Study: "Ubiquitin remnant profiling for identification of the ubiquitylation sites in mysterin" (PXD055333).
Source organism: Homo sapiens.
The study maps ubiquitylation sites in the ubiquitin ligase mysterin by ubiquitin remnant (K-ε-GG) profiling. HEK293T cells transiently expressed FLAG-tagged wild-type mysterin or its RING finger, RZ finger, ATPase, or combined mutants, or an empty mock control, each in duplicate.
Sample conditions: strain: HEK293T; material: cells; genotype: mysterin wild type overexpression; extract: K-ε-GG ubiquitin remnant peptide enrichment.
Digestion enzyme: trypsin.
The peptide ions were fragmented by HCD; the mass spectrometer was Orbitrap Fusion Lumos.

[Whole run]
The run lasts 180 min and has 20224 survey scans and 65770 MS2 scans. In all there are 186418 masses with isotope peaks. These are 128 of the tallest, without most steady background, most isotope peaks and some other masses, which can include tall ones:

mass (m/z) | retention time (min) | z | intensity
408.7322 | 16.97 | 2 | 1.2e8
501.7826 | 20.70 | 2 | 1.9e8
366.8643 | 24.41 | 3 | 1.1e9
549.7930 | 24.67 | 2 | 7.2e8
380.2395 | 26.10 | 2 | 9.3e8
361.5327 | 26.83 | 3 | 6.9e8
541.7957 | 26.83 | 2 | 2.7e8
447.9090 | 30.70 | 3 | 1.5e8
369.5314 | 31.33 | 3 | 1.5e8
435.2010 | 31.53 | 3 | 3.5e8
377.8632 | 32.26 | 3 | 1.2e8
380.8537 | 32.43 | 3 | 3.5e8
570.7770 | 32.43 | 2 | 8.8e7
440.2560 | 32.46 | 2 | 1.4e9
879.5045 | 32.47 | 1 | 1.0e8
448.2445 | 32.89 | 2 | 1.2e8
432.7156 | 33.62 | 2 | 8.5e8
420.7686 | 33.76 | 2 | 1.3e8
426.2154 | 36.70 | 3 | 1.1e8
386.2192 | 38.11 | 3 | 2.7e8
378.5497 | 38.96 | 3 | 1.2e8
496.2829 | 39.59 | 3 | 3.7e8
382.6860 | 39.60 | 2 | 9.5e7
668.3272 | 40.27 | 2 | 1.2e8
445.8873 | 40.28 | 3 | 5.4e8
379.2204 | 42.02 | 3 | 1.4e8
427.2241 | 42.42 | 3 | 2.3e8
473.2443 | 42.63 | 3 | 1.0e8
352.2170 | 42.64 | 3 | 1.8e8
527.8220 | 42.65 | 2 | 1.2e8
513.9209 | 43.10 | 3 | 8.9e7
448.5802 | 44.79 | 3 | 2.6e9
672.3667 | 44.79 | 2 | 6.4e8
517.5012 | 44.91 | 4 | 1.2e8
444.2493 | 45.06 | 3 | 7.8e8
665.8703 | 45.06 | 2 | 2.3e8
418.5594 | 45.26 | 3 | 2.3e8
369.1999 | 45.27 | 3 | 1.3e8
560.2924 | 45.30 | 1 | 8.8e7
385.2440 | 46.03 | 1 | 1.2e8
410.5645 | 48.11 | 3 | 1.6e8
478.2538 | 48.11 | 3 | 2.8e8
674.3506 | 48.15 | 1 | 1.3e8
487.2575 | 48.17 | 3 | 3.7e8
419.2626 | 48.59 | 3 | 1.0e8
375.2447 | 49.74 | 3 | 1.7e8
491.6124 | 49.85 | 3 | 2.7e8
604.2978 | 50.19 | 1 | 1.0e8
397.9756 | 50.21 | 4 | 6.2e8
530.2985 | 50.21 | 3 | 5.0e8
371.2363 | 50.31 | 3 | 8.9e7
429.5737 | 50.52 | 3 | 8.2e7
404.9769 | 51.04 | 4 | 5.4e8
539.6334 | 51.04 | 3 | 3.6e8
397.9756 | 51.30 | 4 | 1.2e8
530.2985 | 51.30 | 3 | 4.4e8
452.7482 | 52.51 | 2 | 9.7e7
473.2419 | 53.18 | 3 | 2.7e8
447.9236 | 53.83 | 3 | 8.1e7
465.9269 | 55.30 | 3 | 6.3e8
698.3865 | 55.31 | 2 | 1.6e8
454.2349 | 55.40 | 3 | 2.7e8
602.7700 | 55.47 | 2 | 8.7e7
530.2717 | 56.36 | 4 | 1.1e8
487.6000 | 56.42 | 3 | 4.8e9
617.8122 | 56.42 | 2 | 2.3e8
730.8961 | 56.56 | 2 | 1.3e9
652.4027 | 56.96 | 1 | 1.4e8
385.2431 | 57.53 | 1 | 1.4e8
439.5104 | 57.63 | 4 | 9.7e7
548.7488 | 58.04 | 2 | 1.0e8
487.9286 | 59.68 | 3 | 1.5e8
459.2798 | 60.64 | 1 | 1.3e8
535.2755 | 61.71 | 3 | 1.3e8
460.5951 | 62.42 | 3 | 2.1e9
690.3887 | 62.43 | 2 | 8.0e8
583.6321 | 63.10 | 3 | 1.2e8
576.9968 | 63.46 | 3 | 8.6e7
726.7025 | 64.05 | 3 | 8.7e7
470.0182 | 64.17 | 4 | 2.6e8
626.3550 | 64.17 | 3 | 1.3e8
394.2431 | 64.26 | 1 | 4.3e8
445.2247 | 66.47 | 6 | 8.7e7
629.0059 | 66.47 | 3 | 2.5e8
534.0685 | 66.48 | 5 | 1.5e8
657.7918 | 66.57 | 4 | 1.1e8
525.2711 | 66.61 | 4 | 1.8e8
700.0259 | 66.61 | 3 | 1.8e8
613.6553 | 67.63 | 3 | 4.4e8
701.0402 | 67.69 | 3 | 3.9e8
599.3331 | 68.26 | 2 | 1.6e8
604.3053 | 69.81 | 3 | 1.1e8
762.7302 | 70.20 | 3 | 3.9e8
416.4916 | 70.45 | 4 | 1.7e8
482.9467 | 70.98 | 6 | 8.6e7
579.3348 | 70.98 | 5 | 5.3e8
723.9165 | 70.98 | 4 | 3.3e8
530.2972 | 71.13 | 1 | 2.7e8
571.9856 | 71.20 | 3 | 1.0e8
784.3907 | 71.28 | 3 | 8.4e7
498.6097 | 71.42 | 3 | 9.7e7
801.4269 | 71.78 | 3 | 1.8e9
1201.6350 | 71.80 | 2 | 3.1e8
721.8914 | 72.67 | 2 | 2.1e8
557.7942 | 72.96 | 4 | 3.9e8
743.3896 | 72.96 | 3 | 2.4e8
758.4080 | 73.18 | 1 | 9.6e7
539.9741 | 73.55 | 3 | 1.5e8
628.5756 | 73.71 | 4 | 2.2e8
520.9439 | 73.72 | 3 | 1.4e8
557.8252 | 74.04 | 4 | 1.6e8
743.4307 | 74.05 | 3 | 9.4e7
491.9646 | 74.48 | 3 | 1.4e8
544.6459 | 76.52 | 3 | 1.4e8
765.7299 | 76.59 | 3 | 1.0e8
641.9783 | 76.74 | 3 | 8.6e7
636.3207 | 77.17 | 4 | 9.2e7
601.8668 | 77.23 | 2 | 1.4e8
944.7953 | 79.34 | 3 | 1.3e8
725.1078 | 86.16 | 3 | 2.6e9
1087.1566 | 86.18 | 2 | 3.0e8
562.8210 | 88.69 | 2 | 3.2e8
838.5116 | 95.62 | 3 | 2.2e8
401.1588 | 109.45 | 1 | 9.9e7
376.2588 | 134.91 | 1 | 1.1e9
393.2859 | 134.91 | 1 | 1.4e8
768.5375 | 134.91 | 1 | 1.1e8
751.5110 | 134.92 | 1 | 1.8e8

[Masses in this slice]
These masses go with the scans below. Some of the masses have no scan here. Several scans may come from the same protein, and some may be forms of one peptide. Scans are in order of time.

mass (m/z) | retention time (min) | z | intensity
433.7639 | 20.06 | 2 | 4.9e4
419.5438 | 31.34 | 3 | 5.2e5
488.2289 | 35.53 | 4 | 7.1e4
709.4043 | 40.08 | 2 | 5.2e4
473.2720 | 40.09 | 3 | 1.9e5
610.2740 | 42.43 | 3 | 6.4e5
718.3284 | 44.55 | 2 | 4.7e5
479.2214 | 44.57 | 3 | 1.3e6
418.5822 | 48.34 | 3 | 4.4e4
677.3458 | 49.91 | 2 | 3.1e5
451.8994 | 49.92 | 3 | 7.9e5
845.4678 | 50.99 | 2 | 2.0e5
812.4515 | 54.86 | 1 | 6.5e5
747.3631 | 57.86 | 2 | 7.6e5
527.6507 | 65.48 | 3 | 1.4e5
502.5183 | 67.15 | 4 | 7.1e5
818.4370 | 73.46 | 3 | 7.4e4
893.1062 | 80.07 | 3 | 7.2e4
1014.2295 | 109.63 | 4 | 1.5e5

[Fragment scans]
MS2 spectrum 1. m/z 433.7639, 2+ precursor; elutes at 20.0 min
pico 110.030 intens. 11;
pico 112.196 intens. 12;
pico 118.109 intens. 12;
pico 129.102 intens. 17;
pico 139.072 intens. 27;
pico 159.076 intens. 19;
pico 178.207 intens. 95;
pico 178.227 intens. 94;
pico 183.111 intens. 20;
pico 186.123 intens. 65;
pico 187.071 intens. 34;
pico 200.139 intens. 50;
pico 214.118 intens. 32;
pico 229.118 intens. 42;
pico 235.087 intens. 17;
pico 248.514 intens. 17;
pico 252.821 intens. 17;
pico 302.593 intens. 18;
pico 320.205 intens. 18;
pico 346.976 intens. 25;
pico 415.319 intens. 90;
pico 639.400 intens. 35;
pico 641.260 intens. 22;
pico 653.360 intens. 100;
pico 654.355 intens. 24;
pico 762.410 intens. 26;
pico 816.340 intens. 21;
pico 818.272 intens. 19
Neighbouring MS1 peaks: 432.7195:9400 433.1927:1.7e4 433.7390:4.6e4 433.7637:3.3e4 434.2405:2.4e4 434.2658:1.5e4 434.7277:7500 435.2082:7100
Interpretation: no reliable match

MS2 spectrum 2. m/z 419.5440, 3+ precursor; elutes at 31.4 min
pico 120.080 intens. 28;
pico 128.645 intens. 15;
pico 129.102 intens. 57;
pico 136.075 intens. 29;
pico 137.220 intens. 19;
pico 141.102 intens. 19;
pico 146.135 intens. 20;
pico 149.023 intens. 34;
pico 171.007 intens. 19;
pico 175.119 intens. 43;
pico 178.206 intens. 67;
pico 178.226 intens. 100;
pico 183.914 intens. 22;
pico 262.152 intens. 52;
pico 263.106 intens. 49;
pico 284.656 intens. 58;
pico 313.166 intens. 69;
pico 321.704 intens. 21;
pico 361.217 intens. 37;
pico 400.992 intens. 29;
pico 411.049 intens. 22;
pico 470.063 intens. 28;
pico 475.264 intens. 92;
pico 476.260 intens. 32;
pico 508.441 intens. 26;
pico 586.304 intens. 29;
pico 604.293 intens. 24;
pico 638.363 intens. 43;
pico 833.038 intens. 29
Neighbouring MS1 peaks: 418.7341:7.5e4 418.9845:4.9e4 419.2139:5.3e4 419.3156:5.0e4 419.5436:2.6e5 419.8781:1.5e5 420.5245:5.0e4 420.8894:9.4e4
Interpretation: HK(+114.04)C(+57.02)IENVSR, probability 99%
Source protein: RING finger and CHY zinc finger domain-containing protein 1 (RCHY1, Q96PM5)
Explained peaks:
- 175.119: y1
- 262.152: y2
- 361.217: y3
- 475.264: y4
- 586.304: y5-H2O
- 604.293: y5

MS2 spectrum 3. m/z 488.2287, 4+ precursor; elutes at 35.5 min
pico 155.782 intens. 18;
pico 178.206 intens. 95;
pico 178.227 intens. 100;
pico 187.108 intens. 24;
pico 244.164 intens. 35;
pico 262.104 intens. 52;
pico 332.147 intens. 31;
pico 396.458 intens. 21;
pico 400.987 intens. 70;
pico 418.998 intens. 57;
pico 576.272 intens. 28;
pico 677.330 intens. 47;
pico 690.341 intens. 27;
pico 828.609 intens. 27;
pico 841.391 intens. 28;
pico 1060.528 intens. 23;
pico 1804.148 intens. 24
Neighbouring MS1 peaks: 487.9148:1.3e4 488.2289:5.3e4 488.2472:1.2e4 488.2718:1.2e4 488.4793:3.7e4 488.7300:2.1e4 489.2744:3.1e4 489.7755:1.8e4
Interpretation: HGK(+114.04)NC(+57.02)TAGAVYTYHEK, probability 60%
Source protein: Nitric oxide synthase-interacting protein (NOSIP, Q9Y314), if the peptide is right
Explained peaks:
- 576.272: y4
- 677.330: y5

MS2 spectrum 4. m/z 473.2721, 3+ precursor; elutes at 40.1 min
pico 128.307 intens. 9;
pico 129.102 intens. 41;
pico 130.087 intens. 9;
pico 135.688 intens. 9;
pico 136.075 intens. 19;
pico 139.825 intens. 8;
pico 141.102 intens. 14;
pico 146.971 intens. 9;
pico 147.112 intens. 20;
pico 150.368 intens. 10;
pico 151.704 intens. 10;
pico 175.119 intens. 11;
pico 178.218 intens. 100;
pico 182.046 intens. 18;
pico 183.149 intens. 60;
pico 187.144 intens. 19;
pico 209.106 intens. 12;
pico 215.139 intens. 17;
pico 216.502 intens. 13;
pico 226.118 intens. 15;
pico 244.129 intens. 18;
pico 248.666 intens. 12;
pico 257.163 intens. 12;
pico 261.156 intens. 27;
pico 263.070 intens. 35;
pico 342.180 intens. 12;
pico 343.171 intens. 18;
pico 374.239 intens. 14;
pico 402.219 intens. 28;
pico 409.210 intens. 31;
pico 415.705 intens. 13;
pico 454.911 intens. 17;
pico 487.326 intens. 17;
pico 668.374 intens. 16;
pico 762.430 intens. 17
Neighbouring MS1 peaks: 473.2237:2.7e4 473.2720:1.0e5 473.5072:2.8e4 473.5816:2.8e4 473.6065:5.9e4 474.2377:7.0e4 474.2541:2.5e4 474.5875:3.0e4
Interpretation: LTQAK(+114.04)SSTLINK, probability 99%
Source protein: Kinetochore-associated protein 1 (KNTC1, P50748)
Explained peaks:
- 129.102: y1-H2O
- 130.087: y1-NH3
- 147.112: y1
- 187.144: a2
- 215.139: b2
- 244.129: y2-NH3
- 261.156: y2
- 374.239: y3
- 487.326: y4
- 762.430: y7

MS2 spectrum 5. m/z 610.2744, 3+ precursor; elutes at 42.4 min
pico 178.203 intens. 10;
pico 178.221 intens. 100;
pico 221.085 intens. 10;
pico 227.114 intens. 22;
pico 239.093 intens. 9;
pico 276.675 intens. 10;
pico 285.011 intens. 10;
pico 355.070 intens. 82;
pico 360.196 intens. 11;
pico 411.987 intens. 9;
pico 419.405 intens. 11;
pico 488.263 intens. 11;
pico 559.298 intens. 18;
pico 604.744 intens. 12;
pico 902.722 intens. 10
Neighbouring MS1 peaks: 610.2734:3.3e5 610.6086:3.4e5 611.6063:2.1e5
Interpretation: C(+57.02)K(+114.04)IC(+57.02)ESYNTAQAGGR, probability 60%
Source protein: RING finger and CHY zinc finger domain-containing protein 1 (RCHY1, Q96PM5), if the peptide is right
Explained peaks:
- 360.196: y4
- 488.263: y5
- 559.298: y6

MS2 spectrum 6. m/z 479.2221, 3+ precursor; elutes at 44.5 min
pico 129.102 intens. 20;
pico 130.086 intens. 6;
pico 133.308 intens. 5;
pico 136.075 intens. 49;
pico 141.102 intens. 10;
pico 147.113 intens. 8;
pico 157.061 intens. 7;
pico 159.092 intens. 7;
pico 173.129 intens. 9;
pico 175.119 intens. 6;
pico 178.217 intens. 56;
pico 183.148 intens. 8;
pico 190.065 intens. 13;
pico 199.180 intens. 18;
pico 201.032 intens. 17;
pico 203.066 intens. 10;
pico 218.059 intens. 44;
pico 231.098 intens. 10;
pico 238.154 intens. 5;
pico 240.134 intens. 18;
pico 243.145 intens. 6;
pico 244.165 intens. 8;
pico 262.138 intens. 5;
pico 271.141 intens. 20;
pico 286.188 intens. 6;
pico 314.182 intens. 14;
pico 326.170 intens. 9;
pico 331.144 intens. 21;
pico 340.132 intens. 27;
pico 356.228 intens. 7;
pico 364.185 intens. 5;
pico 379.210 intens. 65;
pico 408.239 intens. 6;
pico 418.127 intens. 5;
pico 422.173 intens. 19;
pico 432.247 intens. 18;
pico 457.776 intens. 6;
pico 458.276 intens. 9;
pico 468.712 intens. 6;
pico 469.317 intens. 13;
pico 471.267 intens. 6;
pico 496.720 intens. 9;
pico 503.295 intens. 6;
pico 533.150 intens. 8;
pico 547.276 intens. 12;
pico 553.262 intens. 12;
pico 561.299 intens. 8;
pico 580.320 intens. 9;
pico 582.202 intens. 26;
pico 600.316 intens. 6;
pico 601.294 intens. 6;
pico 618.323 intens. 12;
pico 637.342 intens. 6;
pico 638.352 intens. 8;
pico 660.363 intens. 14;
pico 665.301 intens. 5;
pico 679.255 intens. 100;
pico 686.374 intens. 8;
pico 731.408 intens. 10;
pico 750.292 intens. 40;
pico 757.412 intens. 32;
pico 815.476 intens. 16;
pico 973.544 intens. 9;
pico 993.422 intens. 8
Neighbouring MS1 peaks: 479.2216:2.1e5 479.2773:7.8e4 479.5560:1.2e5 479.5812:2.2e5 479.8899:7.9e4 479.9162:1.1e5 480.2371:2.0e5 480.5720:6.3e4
Interpretation: GC(+57.02)LLK(+114.04)APC(+57.02)C(+57.02)DK, probability 99%
Source protein: RING finger and CHY zinc finger domain-containing protein 1 (RCHY1, Q96PM5)
Explained peaks:
- 129.102: y1-H2O
- 130.086: y1-NH3
- 147.113: y1
- 190.065: a2
- 218.059: b2
- 262.138: y2
- 286.188: internal-K(+114.04)A-CO
- 314.182: internal-K(+114.04)A
- 331.144: b3
- 340.132: y5(2+)
- 356.228: internal-LK(+114.04)
- 379.210: b6(2+)
- 422.173: y3
- 469.317: internal-LLK(+114.04)
- 496.720: y7(2+)
- 533.150: internal-PC(+57.02)C(+57.02)D
- 553.262: y8(2+)
- 582.202: y4
- 601.294: y9-NH3(2+)
- 679.255: y5
- 686.374: b5
- 750.292: y6
- 757.412: b6

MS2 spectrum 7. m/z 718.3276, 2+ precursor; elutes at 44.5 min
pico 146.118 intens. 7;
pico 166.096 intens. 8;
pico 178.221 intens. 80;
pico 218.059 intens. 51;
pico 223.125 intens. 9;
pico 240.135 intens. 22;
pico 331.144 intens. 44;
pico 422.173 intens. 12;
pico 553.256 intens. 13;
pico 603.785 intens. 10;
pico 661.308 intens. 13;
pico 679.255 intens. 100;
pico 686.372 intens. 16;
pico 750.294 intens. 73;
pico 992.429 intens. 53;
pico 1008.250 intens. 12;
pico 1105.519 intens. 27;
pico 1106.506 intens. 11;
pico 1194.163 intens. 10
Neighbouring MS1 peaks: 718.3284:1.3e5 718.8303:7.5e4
Same neutral mass as scan 6, at another charge and at about the same time. Shared peaks include scan 6's b2, b3, b5, y3, y5, y6 and y8(2+).
Interpretation: GC(+57.02)LLK(+114.04)APC(+57.02)C(+57.02)DK, probability 99%
Source protein: RING finger and CHY zinc finger domain-containing protein 1 (RCHY1, Q96PM5)
Explained peaks:
- 218.059: b2
- 331.144: b3
- 422.173: y3
- 553.256: y8(2+)
- 679.255: y5
- 686.372: b5
- 750.294: y6
- 992.429: y7
- 1105.519: y8

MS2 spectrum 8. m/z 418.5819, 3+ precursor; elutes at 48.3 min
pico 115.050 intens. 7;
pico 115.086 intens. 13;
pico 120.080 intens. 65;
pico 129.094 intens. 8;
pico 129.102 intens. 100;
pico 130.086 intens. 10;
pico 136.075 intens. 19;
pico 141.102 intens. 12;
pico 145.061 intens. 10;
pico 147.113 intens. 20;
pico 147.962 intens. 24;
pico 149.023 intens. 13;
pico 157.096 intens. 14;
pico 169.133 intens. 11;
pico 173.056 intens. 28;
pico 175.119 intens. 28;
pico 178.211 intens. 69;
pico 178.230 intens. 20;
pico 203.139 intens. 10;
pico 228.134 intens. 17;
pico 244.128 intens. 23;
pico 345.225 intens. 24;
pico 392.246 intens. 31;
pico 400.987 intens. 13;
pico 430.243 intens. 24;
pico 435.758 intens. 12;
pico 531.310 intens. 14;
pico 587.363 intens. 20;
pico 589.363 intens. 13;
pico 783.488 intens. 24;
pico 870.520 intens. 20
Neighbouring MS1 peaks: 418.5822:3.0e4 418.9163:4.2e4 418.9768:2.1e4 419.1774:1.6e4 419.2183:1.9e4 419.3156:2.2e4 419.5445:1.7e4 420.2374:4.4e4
Interpretation: GVLNSPVK(+114.04)AVR, probability 99%
Source protein: Protein transport protein Sec24C (SEC24C, P53992)
Explained peaks:
- 129.102: a2
- 157.096: b2
- 175.119: y1
- 345.225: y3
- 392.246: y6(2+)
- 435.758: y7(2+)
- 531.310: b10-H2O(2+)
- 587.363: y4
- 783.488: y6
- 870.520: y7

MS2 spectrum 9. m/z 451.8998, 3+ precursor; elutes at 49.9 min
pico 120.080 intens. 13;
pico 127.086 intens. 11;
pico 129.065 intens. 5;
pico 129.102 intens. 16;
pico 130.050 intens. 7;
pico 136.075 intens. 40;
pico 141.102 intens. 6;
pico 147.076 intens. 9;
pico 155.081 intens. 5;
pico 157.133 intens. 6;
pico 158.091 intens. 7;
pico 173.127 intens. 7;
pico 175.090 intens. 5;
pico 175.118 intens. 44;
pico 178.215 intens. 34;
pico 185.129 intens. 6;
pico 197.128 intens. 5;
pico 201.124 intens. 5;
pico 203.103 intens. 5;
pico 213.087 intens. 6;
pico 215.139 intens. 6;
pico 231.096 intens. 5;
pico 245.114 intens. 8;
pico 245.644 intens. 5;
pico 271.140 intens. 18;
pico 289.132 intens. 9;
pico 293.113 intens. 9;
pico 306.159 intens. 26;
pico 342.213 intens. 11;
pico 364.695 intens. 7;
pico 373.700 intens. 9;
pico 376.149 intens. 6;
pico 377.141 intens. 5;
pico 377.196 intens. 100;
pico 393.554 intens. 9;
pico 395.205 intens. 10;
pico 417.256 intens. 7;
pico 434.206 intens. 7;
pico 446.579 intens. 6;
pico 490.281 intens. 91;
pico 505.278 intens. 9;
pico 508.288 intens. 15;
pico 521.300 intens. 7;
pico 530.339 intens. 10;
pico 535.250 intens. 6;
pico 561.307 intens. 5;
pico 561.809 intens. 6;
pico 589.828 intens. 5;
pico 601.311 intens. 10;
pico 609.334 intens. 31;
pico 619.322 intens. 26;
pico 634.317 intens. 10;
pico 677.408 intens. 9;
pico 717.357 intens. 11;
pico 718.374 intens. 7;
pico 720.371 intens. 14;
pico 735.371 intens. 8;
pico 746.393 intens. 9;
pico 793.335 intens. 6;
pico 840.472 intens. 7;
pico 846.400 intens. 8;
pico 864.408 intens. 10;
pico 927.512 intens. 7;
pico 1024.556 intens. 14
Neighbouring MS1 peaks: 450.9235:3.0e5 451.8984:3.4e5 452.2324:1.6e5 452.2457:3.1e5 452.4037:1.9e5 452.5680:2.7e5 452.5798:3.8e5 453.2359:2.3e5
Interpretation: VK(+114.04)YETELAMR, probability 99%
Source protein: Keratin, type I cytoskeletal 18 (KRT18, P05783) (or a close relative)
Explained peaks:
- 136.075: immonium Y
- 157.133: internal-LA-CO
- 158.091: y1-NH3
- 175.118: y1
- 185.129: internal-LA
- 203.103: internal-ET-CO
- 213.087: internal-ET-H2O
- 231.096: internal-ET
- 245.644: y4(2+)
- 289.132: y2-NH3
- 293.113: internal-YE
- 306.159: y2
- 342.213: b2
- 377.196: y3
- 490.281: y4
- 505.278: b3
- 535.250: internal-K(+114.04)YE
- 601.311: y5-H2O
- 619.322: y5
- 634.317: b4
- 717.357: b5-H2O
- 720.371: y6
- 735.371: b5
- 846.400: b6-H2O
- 864.408: b6
Probably co-isolated: TGHSLLHTLYGR (3+), giving y3 395.205, y4 508.288, b6 609.334, b7 746.393

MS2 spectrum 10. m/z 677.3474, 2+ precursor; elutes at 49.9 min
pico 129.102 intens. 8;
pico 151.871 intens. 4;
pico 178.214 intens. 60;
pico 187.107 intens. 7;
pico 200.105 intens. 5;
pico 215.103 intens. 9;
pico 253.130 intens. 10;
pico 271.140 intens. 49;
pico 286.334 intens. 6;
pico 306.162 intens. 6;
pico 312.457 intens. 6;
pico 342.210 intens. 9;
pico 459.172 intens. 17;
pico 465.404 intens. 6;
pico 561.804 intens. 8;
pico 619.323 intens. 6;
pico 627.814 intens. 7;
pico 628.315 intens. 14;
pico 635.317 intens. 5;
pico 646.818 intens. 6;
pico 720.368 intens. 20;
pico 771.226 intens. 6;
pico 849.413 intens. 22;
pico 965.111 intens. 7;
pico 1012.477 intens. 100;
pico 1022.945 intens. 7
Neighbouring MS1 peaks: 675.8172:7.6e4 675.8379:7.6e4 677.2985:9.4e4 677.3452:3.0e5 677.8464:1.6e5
Same neutral mass as scan 9, at another charge and at about the same time. Shared peaks include scan 9's b2, y2, y5 and y6.
Interpretation: VK(+114.04)YETELAMR, probability 99%
Source protein: Keratin, type I cytoskeletal 18 (KRT18, P05783) (or a close relative)
Explained peaks:
- 306.162: y2
- 342.210: b2
- 619.323: y5
- 627.814: y9(2+)
- 720.368: y6
- 849.413: y7
- 1012.477: y8

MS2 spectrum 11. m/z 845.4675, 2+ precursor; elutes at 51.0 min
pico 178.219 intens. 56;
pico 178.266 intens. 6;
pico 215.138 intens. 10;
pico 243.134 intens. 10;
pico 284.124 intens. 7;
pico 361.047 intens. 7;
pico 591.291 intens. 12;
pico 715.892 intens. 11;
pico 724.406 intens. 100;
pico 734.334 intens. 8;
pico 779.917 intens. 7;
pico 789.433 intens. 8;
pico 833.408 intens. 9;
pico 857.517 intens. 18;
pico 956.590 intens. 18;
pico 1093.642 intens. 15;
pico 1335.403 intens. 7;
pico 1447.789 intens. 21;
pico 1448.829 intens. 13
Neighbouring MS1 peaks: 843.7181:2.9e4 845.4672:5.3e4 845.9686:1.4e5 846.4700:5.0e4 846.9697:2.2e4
Interpretation: IEPADAHVLQK(+114.04)NLK, probability 85%
Source protein: N-alpha-acetyltransferase 50 (NAA50, Q9GZZ1)
Explained peaks:
- 215.138: a2
- 243.134: b2
- 284.124: internal-PAD
- 591.291: internal-PADAHV
- 715.892: y12-NH3(2+)
- 724.406: y12(2+)
- 734.334: b7
- 779.917: y13-H2O(2+)
- 833.408: b8
- 857.517: y6
- 956.590: y7
- 1093.642: y8
- 1447.789: y12

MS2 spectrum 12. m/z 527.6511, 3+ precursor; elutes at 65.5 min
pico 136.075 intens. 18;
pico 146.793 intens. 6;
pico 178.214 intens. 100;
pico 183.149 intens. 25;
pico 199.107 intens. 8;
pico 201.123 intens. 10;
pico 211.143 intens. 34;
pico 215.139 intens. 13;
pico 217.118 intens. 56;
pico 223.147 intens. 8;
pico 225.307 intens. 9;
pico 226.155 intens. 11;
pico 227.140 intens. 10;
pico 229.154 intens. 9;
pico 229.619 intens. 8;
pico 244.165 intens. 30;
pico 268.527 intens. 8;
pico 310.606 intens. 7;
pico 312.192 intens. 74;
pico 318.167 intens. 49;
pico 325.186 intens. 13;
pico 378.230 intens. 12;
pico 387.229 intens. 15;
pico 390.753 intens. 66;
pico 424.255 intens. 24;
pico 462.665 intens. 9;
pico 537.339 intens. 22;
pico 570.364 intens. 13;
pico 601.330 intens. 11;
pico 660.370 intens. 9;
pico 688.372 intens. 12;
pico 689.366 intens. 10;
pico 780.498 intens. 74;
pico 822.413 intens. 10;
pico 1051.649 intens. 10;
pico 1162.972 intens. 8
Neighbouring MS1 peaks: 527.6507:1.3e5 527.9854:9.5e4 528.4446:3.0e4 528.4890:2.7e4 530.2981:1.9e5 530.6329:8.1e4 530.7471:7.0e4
Interpretation: ISSK(+114.04)TGIPLNVLPK, probability 90%
Source protein: Protein LTV1 homolog (LTV1, Q96GA3)
Explained peaks:
- 201.123: b2
- 226.155: y2-H2O
- 227.140: y2-NH3
- 244.165: y2
- 325.186: internal-PLN
- 390.753: y7(2+)
- 424.255: internal-PLNV
- 537.339: internal-PLNVL
- 570.364: y5
- 660.370: a6
- 688.372: b6
- 780.498: y7
- 1051.649: y10

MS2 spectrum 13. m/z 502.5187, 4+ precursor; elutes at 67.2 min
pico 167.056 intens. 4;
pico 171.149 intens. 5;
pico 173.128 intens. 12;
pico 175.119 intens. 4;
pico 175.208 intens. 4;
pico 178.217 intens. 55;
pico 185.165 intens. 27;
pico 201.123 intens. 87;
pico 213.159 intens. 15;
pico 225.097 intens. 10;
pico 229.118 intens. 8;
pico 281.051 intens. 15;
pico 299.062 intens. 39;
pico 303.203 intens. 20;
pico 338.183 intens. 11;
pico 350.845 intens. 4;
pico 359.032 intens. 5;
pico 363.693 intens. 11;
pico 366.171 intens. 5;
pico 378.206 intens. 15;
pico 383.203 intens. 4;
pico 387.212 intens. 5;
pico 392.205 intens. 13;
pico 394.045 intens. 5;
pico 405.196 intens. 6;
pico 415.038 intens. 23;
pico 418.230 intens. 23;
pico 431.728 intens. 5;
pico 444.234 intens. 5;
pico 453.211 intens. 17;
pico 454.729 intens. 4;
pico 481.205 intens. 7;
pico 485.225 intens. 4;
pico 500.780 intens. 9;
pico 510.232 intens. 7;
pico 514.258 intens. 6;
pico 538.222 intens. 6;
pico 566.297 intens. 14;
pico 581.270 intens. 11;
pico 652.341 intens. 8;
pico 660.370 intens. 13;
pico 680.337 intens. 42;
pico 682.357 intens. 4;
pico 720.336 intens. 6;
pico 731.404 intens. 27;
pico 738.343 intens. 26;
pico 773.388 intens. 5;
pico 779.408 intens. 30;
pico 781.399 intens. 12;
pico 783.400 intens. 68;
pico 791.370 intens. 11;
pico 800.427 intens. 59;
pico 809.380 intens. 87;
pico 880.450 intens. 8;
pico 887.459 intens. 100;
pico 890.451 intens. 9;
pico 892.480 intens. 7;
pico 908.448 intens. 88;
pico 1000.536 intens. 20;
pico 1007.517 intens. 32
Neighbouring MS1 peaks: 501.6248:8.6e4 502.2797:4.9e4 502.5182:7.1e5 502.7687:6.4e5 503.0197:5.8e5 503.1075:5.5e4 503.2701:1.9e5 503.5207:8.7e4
Interpretation: not identified

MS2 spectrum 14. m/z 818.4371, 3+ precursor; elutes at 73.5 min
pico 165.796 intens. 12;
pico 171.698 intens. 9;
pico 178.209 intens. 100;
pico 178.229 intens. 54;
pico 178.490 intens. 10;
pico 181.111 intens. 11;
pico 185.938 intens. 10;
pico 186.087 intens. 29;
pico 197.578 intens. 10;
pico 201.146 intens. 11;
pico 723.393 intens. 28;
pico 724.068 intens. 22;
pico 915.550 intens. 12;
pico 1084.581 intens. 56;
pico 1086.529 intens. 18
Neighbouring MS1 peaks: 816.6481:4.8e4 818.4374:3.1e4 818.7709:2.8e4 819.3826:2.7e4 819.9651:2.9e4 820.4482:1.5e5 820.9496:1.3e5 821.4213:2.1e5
Interpretation: GQVPPLVTTNFLVK(+114.04)DQGNASPR as its M+1 isotope, probability 60%
Source protein: Protein transport protein Sec24C (SEC24C, P53992), if the peptide is right
Explained peaks:
- 186.087: b2
- 723.393: y12(2+)
- 1084.581: y19(2+)
- 1086.529: y9

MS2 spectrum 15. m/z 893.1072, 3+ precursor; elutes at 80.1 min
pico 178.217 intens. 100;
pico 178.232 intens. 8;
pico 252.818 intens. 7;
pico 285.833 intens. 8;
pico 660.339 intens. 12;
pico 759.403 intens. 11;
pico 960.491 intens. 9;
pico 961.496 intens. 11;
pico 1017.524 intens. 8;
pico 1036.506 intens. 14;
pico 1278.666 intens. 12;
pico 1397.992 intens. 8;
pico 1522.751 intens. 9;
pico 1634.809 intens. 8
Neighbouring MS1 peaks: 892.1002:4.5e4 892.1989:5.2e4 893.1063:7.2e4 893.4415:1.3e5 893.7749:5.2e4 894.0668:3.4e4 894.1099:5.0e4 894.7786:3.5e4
Interpretation: GTEGDGQITAILDQK(+114.04)NYVEELNR, probability 90%
Source protein: Protein RUFY3 (RUFY3, Q7L099)
Explained peaks:
- 660.339: y5
- 759.403: y6
- 960.491: y15(2+)
- 1036.506: y8
- 1278.666: y9
- 1634.809: y12

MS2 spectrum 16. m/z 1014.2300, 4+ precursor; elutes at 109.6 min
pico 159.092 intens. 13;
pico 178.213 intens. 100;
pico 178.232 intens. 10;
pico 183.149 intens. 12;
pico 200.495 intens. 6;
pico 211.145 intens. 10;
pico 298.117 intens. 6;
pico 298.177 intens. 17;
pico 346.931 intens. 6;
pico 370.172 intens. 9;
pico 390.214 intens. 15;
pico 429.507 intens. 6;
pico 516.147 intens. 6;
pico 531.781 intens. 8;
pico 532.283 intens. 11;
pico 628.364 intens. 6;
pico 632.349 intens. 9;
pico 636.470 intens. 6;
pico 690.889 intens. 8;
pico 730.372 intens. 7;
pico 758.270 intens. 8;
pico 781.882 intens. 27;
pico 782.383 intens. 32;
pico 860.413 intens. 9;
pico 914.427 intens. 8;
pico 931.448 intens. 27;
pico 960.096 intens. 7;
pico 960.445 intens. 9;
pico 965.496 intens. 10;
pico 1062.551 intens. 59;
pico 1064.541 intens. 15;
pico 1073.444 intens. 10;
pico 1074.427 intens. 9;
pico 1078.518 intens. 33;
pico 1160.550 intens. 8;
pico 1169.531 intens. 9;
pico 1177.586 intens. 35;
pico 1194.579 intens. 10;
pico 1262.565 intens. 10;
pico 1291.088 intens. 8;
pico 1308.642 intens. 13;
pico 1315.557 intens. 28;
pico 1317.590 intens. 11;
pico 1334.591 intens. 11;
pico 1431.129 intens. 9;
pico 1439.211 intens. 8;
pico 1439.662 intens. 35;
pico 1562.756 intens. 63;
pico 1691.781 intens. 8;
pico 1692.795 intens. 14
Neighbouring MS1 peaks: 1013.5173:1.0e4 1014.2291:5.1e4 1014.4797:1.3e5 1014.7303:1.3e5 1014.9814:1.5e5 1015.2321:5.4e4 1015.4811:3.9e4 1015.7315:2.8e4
Interpretation: no reliable match

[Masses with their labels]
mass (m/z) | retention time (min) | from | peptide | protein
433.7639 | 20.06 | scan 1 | unassigned | -
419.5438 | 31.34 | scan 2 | HK(+114.04)C(+57.02)IENVSR | RCHY1
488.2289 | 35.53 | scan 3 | HGK(+114.04)NC(+57.02)TAGAVYTYHEK (uncertain) | NOSIP, if the peptide is right
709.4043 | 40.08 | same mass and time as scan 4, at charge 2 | LTQAK(+114.04)SSTLINK | KNTC1
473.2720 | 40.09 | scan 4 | LTQAK(+114.04)SSTLINK | KNTC1
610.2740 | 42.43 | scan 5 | C(+57.02)K(+114.04)IC(+57.02)ESYNTAQAGGR (uncertain) | RCHY1, if the peptide is right
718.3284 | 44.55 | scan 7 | GC(+57.02)LLK(+114.04)APC(+57.02)C(+57.02)DK | RCHY1
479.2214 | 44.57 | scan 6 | GC(+57.02)LLK(+114.04)APC(+57.02)C(+57.02)DK | RCHY1
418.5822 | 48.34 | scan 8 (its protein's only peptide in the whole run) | GVLNSPVK(+114.04)AVR | SEC24C (rests on one peptide)
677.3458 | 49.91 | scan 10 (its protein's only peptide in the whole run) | VK(+114.04)YETELAMR | KRT18 (or a close relative) (rests on one peptide)
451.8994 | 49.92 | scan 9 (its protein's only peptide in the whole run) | VK(+114.04)YETELAMR | KRT18 (or a close relative) (rests on one peptide)
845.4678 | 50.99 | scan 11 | IEPADAHVLQK(+114.04)NLK | NAA50
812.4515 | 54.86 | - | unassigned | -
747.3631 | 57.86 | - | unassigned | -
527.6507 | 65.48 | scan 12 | ISSK(+114.04)TGIPLNVLPK | LTV1
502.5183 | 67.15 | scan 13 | unassigned | -
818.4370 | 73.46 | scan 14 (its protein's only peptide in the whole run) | GQVPPLVTTNFLVK(+114.04)DQGNASPR as its M+1 isotope (uncertain) | SEC24C, if the peptide is right (rests on one peptide)
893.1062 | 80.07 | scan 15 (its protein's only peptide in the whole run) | GTEGDGQITAILDQK(+114.04)NYVEELNR | RUFY3 (rests on one peptide)
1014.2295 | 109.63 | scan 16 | unassigned | -

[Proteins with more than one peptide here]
- Scans 2, 6 and 7: 2 peptides of RING finger and CHY zinc finger domain-containing protein 1 (RCHY1, Q96PM5). These scans cover residues 26-36 and 134-142 of its 261 residues. Scan 5 may belong here too.